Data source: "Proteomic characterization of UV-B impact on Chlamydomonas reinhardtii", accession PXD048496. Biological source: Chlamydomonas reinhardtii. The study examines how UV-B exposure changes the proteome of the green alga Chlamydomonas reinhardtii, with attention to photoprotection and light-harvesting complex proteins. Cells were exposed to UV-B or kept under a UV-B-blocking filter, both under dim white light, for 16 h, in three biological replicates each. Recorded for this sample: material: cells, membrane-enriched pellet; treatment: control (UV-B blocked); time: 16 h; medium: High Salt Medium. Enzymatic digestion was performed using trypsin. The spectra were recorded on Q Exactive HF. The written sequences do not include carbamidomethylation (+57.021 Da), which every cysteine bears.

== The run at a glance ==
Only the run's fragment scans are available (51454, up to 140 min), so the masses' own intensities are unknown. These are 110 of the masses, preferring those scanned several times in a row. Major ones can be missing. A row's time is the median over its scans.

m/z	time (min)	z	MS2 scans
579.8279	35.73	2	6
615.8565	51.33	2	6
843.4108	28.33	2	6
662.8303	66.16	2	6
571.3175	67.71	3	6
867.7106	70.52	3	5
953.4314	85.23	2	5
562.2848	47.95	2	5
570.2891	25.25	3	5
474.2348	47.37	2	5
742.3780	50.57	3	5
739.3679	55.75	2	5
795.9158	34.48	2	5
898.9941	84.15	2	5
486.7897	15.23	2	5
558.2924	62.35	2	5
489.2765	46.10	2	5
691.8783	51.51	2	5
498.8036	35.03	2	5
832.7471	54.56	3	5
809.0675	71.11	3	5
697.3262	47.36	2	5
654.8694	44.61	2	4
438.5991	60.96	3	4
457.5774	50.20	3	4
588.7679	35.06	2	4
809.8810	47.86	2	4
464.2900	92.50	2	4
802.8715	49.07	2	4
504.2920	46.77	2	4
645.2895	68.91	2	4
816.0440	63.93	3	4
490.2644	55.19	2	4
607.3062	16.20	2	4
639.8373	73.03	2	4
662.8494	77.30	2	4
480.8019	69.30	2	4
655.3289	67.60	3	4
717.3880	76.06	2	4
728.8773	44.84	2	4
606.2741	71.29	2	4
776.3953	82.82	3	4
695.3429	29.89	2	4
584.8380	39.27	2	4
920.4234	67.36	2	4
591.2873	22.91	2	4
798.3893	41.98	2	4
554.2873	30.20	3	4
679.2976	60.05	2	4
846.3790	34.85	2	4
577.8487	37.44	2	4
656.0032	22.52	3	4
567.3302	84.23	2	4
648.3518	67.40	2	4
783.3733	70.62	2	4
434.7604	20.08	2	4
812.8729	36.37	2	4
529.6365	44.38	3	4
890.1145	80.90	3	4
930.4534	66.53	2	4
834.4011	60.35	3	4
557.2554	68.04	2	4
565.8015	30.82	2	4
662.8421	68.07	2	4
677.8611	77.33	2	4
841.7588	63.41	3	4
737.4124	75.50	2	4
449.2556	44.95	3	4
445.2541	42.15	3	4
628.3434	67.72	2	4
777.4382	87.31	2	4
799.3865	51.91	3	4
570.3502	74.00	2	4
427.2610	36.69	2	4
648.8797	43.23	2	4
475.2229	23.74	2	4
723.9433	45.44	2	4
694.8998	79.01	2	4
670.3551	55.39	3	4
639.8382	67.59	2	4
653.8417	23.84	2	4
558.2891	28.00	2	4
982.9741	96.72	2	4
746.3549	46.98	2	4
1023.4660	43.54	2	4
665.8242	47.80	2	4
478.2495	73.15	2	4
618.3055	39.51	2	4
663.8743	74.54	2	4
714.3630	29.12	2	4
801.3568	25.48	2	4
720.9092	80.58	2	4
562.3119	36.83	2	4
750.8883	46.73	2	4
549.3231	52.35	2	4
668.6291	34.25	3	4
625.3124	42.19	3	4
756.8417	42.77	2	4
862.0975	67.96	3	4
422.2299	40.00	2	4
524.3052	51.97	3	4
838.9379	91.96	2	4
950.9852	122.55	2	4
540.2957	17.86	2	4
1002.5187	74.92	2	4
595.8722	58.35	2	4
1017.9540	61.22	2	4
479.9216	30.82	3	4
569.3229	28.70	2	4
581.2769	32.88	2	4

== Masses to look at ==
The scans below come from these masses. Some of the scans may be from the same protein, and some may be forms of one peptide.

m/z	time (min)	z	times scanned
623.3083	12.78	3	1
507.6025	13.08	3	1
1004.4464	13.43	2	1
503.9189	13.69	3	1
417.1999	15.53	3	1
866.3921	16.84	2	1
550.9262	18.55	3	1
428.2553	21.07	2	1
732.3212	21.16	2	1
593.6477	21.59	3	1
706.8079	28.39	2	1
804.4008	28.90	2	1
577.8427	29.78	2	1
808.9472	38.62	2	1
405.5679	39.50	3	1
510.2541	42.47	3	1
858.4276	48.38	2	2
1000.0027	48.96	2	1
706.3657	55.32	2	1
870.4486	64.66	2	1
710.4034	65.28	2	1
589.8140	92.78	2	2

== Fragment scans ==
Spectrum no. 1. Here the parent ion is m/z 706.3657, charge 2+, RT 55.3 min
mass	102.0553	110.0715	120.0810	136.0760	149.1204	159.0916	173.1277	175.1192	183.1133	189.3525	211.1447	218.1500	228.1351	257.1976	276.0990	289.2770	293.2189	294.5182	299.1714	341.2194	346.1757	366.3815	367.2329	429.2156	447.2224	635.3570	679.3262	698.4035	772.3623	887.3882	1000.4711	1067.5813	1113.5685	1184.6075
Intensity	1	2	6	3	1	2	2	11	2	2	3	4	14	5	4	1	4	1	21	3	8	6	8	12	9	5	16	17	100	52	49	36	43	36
First choice: LNALIDGTYFER, probability 99%
From: AAA+ ATPase domain-containing protein (CHLRE_13g603225v5, A0A2K3D1A4)
Peak assignments:
y6+ 772.3623
y7+ 887.3882
y8+ 1000.4711
y9+ 1113.5685
y10+ 1184.6075
b3+ 299.1714
b2+ 228.1351
y1+ 175.1192
immonium F 120.0810
immonium Y 136.0760
immonium E 102.0553

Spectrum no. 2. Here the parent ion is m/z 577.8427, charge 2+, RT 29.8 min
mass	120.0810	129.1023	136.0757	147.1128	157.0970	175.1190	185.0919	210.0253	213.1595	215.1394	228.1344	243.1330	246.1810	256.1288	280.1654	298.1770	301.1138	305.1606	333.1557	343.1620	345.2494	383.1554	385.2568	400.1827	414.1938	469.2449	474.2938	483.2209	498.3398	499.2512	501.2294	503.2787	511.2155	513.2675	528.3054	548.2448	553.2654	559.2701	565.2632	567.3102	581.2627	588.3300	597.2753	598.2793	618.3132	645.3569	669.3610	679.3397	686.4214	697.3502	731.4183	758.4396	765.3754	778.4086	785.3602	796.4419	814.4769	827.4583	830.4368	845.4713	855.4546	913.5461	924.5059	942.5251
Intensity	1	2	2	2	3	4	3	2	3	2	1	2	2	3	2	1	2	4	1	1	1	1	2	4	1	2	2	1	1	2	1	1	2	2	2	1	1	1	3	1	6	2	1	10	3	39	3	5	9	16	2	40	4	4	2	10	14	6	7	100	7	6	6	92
First choice: VLPSIGNEVVK, probability 99%
From: Prohibitin (CHLRE_12g519350v5, A8J633)
Peak assignments:
y8+ 845.4713
y9+ 942.5251
y7+ 758.4396
y6+ 645.3569
internal-PSIGNE 598.2793
y9-H2O+ 924.5059
y8-H2O+ 827.4583
internal-GNEV 400.1827
b2+ 213.1595
internal-PS 185.0919
internal-PS-CO 157.0970
internal-LPS-H2O 280.1654
internal-GNE 301.1138
y2+ 246.1810
y10++ 528.3054
y5+ 588.3300
y1+ 147.1128
y1-H2O+ 129.1023
y4+ 474.2938
internal-LPS 298.1770
y3+ 345.2494
internal-NEV 343.1620

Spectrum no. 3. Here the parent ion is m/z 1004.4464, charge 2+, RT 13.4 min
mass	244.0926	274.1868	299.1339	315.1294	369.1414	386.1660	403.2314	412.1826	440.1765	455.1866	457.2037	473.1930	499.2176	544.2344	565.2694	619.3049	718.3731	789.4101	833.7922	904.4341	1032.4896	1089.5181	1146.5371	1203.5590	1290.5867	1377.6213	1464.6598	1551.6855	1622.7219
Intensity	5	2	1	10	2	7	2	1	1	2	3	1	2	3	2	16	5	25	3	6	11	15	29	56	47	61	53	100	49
First choice: DQAAASSSSGGGGADAVSEEVR, probability 99%
From: Prostaglandin E synthase 2 (CHLRE_07g319100v5, A0A2K3DIW8)
Peak assignments:
y17+ 1551.6855
y15+ 1377.6213
y13+ 1203.5590
y16+ 1464.6598
y18+ 1622.7219
y14+ 1290.5867
y12+ 1146.5371
y7+ 789.4101
y5+ 619.3049
y11+ 1089.5181
y10+ 1032.4896
b3+ 315.1294
b4+ 386.1660
y8+ 904.4341
b2+ 244.0926
y6+ 718.3731
b5+ 457.2037
b6+ 544.2344
y2+ 274.1868
b4-NH3+ 369.1414
y3+ 403.2314
b5-NH3+ 440.1765

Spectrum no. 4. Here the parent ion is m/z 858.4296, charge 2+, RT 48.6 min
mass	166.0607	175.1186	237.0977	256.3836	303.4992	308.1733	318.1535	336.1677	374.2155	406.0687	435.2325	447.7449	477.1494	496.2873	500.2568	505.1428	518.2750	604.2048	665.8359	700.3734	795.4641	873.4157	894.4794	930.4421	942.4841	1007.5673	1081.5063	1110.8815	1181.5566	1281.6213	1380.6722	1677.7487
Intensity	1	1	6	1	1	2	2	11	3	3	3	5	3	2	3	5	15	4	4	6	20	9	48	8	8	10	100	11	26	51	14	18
First choice: [Formyl]-HAVVTVPAYFNDAQR, probability 90%
From: Uncharacterized protein (CHLRE_02g080700v5, A8I7T8)
Peak assignments:
y9+ 1081.5063
y11+ 1281.6213
b5-H2O+ 518.2750
y12+ 1380.6722
b3+ 336.1677
b2+ 237.0977
b4+ 435.2325
y3+ 374.2155
a3+ 308.1733
b3-H2O+ 318.1535
b1+ 166.0607
y1+ 175.1186

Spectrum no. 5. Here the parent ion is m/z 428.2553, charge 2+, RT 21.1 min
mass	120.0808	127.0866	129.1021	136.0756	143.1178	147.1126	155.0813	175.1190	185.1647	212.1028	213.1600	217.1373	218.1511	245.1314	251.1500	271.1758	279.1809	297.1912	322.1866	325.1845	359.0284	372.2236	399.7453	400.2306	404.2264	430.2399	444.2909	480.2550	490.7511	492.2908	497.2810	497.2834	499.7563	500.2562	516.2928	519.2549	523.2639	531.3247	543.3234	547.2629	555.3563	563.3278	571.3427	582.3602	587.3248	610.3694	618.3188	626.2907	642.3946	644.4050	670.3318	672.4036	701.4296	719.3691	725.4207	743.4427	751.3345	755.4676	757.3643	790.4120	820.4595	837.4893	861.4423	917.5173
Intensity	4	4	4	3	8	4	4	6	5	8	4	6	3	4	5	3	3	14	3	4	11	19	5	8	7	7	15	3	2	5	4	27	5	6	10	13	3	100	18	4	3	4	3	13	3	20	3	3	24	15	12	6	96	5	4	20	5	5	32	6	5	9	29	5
First choice: GPGISGVLR, probability 99%
From: Uncharacterized protein (CHLRE_17g721450v5, A0A2K3CQA5)
Peak assignments:
y5+ 531.3247
y7+ 701.4296
y6+ 644.4050
y4+ 444.2909
a4+ 297.1912
b3+ 212.1028
y1+ 175.1190
y8++ 399.7453
b2+ 155.0813
a2+ 127.0866
b4+ 325.1845
y2-NH3+ 271.1758

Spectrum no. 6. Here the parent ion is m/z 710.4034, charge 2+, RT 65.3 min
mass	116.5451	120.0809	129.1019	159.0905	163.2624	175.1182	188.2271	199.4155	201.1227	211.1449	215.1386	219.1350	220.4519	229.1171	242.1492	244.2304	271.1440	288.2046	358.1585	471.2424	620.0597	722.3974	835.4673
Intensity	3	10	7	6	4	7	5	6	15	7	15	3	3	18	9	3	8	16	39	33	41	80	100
First choice: DLELLLAHPELR picked at isotope +1, probability 99%
From: Uncharacterized protein (CHLRE_08g365450v5, A0A2K3DGW6)
Peak assignments:
y7+ 835.4673
y6+ 722.3974
b3+ 358.1585
b4+ 471.2424
b2+ 229.1171
y2+ 288.2046
a2+ 201.1227
y1+ 175.1182

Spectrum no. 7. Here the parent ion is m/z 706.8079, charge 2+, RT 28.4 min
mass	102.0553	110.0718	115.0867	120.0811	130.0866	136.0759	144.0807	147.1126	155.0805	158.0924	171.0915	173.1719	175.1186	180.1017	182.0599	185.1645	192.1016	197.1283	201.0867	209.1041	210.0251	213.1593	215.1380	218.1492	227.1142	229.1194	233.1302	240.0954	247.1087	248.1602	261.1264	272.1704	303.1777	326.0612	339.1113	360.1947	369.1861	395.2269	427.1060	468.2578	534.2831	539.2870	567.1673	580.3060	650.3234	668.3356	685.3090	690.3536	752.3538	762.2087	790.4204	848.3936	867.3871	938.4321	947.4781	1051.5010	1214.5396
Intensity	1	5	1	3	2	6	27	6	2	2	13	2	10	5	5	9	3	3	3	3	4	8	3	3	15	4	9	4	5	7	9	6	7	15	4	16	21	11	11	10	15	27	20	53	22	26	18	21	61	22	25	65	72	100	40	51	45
First choice: no peptide assigned

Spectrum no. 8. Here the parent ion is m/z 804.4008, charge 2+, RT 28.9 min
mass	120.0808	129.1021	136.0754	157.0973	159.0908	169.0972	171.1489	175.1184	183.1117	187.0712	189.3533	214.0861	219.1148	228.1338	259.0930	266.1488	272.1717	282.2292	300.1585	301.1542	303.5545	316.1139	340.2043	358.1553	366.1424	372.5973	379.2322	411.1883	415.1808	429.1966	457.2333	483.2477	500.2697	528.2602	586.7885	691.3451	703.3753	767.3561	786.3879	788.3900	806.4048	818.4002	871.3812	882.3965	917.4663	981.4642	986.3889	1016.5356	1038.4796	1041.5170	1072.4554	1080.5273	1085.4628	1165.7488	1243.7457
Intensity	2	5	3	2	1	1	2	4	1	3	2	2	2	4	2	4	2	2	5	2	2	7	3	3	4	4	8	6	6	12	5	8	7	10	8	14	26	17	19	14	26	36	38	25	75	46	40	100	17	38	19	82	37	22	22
First choice: LGEEVVVDSSAIM[Oxidation]SR, probability 90%
From: Prostaglandin E synthase 2 (CHLRE_07g319100v5, A0A2K3DIW8)
Peak assignments:
y10-CH4SO+ 1016.5356
y10+ 1080.5273
y9-CH4SO+ 917.4663
y9+ 981.4642
y8-CH4SO+ 818.4002
y7-CH4SO+ 703.3753
y8+ 882.3965
b4+ 429.1966
b5+ 528.2602
a5+ 500.2697
internal-GEE 316.1139
b4-H2O+ 411.1883
internal-GEEV 415.1808
y1+ 175.1184

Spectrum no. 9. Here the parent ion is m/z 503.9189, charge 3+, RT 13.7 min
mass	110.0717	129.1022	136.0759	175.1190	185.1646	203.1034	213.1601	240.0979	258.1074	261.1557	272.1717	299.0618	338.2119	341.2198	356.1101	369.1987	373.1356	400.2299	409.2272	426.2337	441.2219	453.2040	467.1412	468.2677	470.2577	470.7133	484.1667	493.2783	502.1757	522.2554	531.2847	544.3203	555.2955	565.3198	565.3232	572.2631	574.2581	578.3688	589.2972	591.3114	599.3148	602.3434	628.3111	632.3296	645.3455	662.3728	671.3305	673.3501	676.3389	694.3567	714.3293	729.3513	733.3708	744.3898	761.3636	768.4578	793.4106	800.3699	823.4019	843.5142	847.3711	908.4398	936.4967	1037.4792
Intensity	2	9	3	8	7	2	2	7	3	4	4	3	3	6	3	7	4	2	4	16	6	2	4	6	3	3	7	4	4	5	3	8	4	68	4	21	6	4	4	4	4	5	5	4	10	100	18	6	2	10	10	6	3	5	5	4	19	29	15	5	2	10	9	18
First choice: KTYELNEEEINK, probability 90%
From: Uncharacterized protein (CHLRE_12g493950v5, A8JDP6)
Peak assignments:
y1-H2O+ 129.1022
b4+ 522.2554
y6+ 761.3636
y2+ 261.1557
y5+ 632.3296
immonium Y 136.0759

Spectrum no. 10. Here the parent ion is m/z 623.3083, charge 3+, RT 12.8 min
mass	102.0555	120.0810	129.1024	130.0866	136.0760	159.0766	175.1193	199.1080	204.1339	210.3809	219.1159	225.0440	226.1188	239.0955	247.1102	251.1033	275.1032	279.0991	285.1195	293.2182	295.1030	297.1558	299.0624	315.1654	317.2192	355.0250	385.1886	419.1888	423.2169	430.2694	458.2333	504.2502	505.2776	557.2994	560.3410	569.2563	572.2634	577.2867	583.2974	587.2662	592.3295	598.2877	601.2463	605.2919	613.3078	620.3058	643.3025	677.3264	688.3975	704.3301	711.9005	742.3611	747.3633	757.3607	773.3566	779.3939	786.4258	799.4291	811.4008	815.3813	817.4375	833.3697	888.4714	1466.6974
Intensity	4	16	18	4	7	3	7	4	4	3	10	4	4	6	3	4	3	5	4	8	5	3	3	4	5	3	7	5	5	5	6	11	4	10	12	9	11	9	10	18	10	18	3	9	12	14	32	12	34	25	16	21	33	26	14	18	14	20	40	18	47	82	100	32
First choice: M[Oxidation]VKEAEEFAEQDKAVK, probability 99%
From: Uncharacterized protein (CHLRE_02g080700v5, A8I7T8)
Peak assignments:
y8+ 888.4714
b7+ 833.3697
y7+ 817.4375
y14++ 811.4008
y6+ 688.3975
y13++ 747.3633
b6+ 704.3301
y7-H2O+ 799.4291
y1-H2O+ 129.1024
immonium F 120.0810
y5+ 560.3410
b4+ 504.2502
a2+ 219.1159
y3+ 317.2192
y1-NH3+ 130.0866
internal-DKA 315.1654
immonium E 102.0555
b2+ 247.1102

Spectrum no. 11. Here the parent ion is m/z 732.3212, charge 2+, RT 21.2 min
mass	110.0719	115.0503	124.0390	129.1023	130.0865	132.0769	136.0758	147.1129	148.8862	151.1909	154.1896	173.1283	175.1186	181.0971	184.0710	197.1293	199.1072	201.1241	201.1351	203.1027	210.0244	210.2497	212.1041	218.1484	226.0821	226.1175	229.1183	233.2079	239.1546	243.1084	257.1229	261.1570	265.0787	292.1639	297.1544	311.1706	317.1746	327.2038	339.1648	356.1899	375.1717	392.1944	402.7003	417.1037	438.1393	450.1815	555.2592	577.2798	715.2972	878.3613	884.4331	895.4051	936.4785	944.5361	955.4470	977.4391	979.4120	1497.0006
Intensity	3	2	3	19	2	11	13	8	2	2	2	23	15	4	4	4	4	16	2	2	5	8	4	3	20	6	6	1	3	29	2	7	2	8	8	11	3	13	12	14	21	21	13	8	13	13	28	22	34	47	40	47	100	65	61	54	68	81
First choice: NQLETYCYNMK, probability 99%
From: Uncharacterized protein (CHLRE_02g080700v5, A8I7T8)
Peak assignments:
y7+ 979.4120
y6+ 878.3613
y5+ 715.2972
b2+ 243.1084
y4+ 555.2592
y3-NH3+ 375.1717
y3+ 392.1944
b2-NH3+ 226.0821
y1-H2O+ 129.1023
b3+ 356.1899
immonium Y 136.0758
b3-NH3+ 339.1648
y1+ 147.1129
y1-NH3+ 130.0865

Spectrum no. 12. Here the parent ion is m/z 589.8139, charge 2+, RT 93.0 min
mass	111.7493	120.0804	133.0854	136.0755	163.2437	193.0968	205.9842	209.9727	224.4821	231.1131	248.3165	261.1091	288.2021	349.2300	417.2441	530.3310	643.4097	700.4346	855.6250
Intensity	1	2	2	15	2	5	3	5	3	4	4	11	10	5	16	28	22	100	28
First choice: [Gln->pyro-Glu]-QFGYGLIELR, probability 99%
From: Prohibitin (CHLRE_12g519350v5, A8J633)
Peak assignments:
y6+ 700.4346
y4+ 530.3310
y5+ 643.4097
y3+ 417.2441
immonium Y 136.0755
y2+ 288.2021
a2+ 231.1131
immonium F 120.0804

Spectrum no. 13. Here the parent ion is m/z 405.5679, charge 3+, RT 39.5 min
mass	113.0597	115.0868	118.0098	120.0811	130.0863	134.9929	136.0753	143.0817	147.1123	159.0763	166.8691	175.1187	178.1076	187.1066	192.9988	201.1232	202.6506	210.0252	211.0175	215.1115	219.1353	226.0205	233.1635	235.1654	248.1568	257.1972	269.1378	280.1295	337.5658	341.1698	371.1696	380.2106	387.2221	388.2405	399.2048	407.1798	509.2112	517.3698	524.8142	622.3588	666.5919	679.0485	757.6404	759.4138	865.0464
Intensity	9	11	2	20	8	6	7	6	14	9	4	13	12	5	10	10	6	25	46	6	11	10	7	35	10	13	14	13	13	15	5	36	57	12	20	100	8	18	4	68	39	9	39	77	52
First choice: AASILHGLGFTK, probability 80%; something unlisted, probability 20%
From: ABC transporter domain-containing protein (CHLRE_01g023787v5, A0A2K3E6A7), if the peptide is right
Peak assignments:
y7+ 759.4138
y6+ 622.3588
y7++ 380.2106
immonium F 120.0811
y1+ 147.1123
a2+ 115.0868
y2+ 248.1568
y1-NH3+ 130.0863
b2+ 143.0817

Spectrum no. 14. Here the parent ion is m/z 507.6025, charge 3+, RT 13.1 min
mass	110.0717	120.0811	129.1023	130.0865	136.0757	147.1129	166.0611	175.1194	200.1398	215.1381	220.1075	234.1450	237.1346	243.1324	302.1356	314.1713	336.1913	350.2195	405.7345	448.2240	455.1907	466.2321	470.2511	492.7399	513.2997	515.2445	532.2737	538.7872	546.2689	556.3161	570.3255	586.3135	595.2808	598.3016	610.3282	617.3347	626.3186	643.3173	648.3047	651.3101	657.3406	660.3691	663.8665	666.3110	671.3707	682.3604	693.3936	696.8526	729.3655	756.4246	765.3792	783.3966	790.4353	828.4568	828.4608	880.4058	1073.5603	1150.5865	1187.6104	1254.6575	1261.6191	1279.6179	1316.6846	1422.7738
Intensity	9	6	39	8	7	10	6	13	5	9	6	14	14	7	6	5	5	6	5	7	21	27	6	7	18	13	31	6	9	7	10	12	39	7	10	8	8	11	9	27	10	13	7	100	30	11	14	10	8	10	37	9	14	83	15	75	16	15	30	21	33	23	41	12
First choice: KIEAAKDVAETMSK, probability 99%
From: Prohibitin (CHLRE_12g519350v5, A8J633)
Peak assignments:
y6+ 666.3110
y8+ 880.4058
y5+ 595.2808
y1-H2O+ 129.1023
y7+ 765.3792
y12-H2O+ 1261.6191
y4+ 466.2321
y12+ 1279.6179
b5+ 513.2997
y11+ 1150.5865
y2+ 234.1450
y1+ 147.1129
b7+ 756.4246
y13++ 696.8526
y6-H2O+ 648.3047
y1-NH3+ 130.0865
y4-H2O+ 448.2240
internal-AET 302.1356
internal-IEA 314.1713

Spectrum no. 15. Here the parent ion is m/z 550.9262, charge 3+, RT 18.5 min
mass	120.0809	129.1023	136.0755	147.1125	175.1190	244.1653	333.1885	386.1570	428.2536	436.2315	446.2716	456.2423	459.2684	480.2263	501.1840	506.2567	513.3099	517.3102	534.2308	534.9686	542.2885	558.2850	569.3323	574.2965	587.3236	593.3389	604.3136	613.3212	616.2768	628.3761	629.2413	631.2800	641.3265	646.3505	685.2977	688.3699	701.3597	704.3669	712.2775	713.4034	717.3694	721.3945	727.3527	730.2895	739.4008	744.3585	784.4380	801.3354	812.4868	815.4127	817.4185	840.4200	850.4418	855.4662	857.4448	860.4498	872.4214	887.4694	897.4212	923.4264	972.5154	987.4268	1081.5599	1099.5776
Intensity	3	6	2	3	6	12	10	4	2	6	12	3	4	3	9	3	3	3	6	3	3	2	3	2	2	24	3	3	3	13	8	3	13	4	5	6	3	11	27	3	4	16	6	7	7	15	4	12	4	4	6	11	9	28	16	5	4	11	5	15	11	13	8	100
First choice: [Gln->pyro-Glu]-QHHDQTAEQFITGR, probability 99%
From: Uncharacterized protein (CHLRE_17g721450v5, A0A2K3CQA5)
Peak assignments:
b6-H2O+ 712.2775
y5+ 593.3389
y6+ 721.3945
y4+ 446.2716
y6-NH3+ 704.3669
y3+ 333.1885
y7+ 850.4418
b4+ 501.1840
b5+ 629.2413
b6+ 730.2895
y1+ 175.1190
b3+ 386.1570
immonium F 120.0809

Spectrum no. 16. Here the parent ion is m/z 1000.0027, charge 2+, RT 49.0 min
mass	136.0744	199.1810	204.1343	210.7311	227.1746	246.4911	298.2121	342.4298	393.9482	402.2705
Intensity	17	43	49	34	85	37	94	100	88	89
First choice: LLAAGGGGEDEEGGALEAVVGK, probability 60%; something unlisted, probability 40%
From: Uncharacterized protein (CHLRE_08g365450v5, A0A2K3DGW6), if the peptide is right
Peak assignments:
b3+ 298.2121
y4+ 402.2705
b2+ 227.1746
y2+ 204.1343
a2+ 199.1810

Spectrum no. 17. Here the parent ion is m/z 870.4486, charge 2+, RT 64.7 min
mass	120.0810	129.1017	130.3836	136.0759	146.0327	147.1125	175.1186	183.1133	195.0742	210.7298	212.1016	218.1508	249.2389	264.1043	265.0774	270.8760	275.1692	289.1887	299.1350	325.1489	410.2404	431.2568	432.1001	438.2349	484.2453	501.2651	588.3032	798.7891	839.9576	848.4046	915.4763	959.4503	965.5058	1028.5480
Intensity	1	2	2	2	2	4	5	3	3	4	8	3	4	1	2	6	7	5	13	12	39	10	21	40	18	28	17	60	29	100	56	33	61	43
First choice: NPNSIDAIAAAEAAAAAAK, probability 90%
From: Uncharacterized protein (CHLRE_17g721450v5, A0A2K3CQA5)
Peak assignments:
y11+ 915.4763
y5+ 431.2568
b2+ 212.1016
y3+ 289.1887
y1+ 147.1125
y2+ 218.1508
b2-NH3+ 195.0742
y1-H2O+ 129.1017

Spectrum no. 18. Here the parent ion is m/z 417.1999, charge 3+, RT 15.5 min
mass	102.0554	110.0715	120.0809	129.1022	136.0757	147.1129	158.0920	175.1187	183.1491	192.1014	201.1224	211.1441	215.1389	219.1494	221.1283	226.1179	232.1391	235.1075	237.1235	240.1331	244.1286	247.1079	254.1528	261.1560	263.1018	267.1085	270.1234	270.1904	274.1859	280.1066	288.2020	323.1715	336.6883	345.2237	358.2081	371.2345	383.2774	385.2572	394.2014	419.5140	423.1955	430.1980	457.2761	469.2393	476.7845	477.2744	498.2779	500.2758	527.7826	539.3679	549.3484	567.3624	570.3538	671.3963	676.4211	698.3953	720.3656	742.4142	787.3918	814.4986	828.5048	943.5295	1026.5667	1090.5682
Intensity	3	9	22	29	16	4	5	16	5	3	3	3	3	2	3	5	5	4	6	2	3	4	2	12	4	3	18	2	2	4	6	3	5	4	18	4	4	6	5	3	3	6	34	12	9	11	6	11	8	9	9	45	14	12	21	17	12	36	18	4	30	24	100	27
First choice: EWFDGKEPNK, probability 90%
From: Uncharacterized protein (CHLRE_02g080700v5, A8I7T8)
Peak assignments:
y1-H2O+ 129.1022
immonium F 120.0809
y3+ 358.2081
y7+ 787.3918
y4-H2O+ 469.2393
y2+ 261.1560
y7++ 394.2014
y6++ 336.6883
y1+ 147.1129
y4++ 244.1286
a1+ 102.0554

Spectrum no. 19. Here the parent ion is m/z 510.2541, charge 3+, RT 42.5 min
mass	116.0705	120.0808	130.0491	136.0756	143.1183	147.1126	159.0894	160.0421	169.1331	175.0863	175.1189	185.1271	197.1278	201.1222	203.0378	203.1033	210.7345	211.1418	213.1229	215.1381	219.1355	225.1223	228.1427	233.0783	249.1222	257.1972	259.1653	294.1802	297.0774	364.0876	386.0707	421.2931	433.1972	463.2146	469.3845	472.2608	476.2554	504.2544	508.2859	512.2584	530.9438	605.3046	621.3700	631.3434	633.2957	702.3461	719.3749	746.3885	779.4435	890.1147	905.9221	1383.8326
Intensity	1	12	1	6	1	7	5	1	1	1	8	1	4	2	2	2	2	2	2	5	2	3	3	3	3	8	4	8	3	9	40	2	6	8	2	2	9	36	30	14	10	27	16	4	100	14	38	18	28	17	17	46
First choice: ARFEELNM[Oxidation]DLFK, probability 99%
From: Uncharacterized protein (CHLRE_02g080700v5, A8I7T8)
Peak assignments:
b5+ 633.2957
b4+ 504.2544
a5+ 605.3046
b6+ 746.3885
immonium F 120.0808
y2+ 294.1802
y1+ 147.1126
b2+ 228.1427

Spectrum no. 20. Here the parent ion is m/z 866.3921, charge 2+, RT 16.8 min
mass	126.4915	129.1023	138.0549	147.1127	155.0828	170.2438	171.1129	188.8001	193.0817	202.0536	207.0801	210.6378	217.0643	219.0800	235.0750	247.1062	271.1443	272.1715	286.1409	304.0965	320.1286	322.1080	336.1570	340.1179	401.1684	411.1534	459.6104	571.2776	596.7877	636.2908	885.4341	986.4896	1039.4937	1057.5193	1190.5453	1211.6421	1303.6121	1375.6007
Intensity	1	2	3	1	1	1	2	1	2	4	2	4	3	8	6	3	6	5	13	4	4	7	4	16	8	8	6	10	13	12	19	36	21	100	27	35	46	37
First choice: LGDLDAKGDTAYTAM[Oxidation]SS, probability 99%
From: Uncharacterized protein (CHLRE_17g721450v5, A0A2K3CQA5)
Peak assignments:
b11+ 1057.5193
b13-H2O+ 1303.6121
b10+ 986.4896
b9+ 885.4341
y3+ 340.1179
b3+ 286.1409
y4+ 411.1534
internal-AM[Oxidation] 219.0800
internal-GDLD 401.1684
y3-H2O+ 322.1080
internal-M[Oxidation]S 235.0750
internal-TAY 336.1570
internal-TAM[Oxidation] 320.1286
internal-M[Oxidation]S-H2O 217.0643
y2+ 193.0817
internal-M[Oxidation]S-CO 207.0801
b2+ 171.1129

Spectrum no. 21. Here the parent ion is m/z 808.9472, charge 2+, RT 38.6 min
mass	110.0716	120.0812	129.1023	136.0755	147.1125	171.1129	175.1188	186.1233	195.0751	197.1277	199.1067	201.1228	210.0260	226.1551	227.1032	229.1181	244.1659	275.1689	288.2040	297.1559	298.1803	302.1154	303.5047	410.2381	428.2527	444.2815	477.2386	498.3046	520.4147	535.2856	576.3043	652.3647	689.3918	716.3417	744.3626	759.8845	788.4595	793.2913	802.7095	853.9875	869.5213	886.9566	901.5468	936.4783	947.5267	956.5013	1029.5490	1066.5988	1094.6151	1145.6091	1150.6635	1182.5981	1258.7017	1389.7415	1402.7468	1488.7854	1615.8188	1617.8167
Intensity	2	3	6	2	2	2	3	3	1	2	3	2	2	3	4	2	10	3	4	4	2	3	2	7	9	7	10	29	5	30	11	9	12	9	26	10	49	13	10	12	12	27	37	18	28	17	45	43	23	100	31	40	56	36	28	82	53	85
First choice: KTEIDEIVLVGGSTR, probability 99%
From: Uncharacterized protein (CHLRE_02g080700v5, A8I7T8)
Peak assignments:
y11+ 1145.6091
y14+ 1488.7854
y12+ 1258.7017
y8+ 788.4595
y9+ 901.5468
y7+ 689.3918
y6+ 576.3043
y5+ 477.2386
b6+ 716.3417
y1+ 175.1188

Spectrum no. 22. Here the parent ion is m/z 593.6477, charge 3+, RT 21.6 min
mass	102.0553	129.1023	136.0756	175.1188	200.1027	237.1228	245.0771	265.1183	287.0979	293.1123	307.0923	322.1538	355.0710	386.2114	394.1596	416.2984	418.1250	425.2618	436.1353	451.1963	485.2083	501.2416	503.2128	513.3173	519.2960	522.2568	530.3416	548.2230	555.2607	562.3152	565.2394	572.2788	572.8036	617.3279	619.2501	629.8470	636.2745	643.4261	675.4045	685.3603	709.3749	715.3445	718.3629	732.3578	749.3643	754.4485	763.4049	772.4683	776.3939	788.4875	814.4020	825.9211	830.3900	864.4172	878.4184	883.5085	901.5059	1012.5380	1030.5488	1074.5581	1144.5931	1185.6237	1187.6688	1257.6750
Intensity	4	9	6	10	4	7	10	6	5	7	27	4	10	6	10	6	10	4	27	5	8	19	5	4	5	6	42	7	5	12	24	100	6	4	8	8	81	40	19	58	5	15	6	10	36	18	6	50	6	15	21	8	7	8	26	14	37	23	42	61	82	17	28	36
Compared with scan 9, this peptide measures about 269.19 Da heavier. Shared peaks include scan 9's b4+. Moved by the same mass: scan 9's y2+ to 530.3416 (y4+ here), y5+ to 901.5059 (y7+ here), y6+ to 1030.5488 (y8+ here).
First choice: KTYELNEEEINKLR, probability 99%
From: Uncharacterized protein (CHLRE_12g493950v5, A8JDP6)
Peak assignments:
y9+ 1144.5931
y11-NH3++ 685.3603
y6+ 772.4683
y4+ 530.3416
y8+ 1030.5488
y5+ 643.4261
y7+ 901.5059
y10+ 1257.6750
b7+ 878.4184
y8-H2O+ 1012.5380
y6-H2O+ 754.4485
y7-H2O+ 883.5085
b6-NH3+ 732.3578
internal-TYE 394.1596
y1+ 175.1188
y13++ 825.9211
internal-TY-CO 237.1228
internal-YE 293.1123
y3+ 416.2984
internal-TY 265.1183
b4+ 522.2568
immonium Y 136.0756
y9++ 572.8036
immonium E 102.0553
b5-H2O+ 617.3279
y4-NH3+ 513.3173

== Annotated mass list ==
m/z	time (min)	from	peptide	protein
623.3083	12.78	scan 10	M[Oxidation]VKEAEEFAEQDKAVK	Uncharacterized protein (A8I7T8)
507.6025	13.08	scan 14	KIEAAKDVAETMSK	Prohibitin (A8J633)
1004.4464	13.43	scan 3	DQAAASSSSGGGGADAVSEEVR	Prostaglandin E synthase 2 (A0A2K3DIW8)
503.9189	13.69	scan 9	KTYELNEEEINK	Uncharacterized protein (A8JDP6)
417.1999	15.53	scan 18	EWFDGKEPNK	Uncharacterized protein (A8I7T8)
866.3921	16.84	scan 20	LGDLDAKGDTAYTAM[Oxidation]SS	Uncharacterized protein (A0A2K3CQA5)
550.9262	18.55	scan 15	[Gln->pyro-Glu]-QHHDQTAEQFITGR	Uncharacterized protein (A0A2K3CQA5)
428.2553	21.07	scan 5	GPGISGVLR	Uncharacterized protein (A0A2K3CQA5)
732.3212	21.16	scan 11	NQLETYCYNMK	Uncharacterized protein (A8I7T8)
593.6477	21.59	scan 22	KTYELNEEEINKLR	Uncharacterized protein (A8JDP6)
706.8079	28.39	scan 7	unknown	-
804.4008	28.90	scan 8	LGEEVVVDSSAIM[Oxidation]SR	Prostaglandin E synthase 2 (A0A2K3DIW8)
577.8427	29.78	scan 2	VLPSIGNEVVK	Prohibitin (A8J633)
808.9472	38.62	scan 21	KTEIDEIVLVGGSTR	Uncharacterized protein (A8I7T8)
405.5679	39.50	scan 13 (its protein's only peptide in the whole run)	AASILHGLGFTK (uncertain)	ABC transporter domain-containing protein (A0A2K3E6A7), if the peptide is right (rests on one peptide)
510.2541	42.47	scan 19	ARFEELNM[Oxidation]DLFK	Uncharacterized protein (A8I7T8)
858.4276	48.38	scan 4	[Formyl]-HAVVTVPAYFNDAQR	Uncharacterized protein (A8I7T8)
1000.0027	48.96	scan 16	LLAAGGGGEDEEGGALEAVVGK (uncertain)	Uncharacterized protein (A0A2K3DGW6), if the peptide is right
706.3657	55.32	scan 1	LNALIDGTYFER	AAA+ ATPase domain-containing protein (A0A2K3D1A4)
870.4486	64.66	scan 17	NPNSIDAIAAAEAAAAAAK	Uncharacterized protein (A0A2K3CQA5)
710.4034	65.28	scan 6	DLELLLAHPELR picked at isotope +1	Uncharacterized protein (A0A2K3DGW6)
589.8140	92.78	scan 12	[Gln->pyro-Glu]-QFGYGLIELR	Prohibitin (A8J633)

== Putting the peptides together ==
- Scans 2, 12 and 14: 3 peptides of Prohibitin (CHLRE_12g519350v5, A8J633). These scans cover residues 126-136 and 238-261 of its 282 residues.
- Scans 3 and 8: 2 peptides of Prostaglandin E synthase 2 (CHLRE_07g319100v5, A0A2K3DIW8). These scans cover residues 150-164 and 226-247 of its 400 residues.
- Scans 4, 10, 11, 18, 19 and 21: 6 peptides of Uncharacterized protein (CHLRE_02g080700v5, A8I7T8). These scans cover residues 167-181, 325-336, 353-367, 377-386, 543-558 and 565-575 of its 656 residues.
- Scans 5, 15, 17 and 20: 4 peptides of Uncharacterized protein (CHLRE_17g721450v5, A0A2K3CQA5). These scans cover residues 6-19, 481-489 and 543-578 of its 578 residues.
- Scans 9 and 22: 2 peptides of Uncharacterized protein (CHLRE_12g493950v5, A8JDP6). These scans cover residues 84-97 of its 164 residues.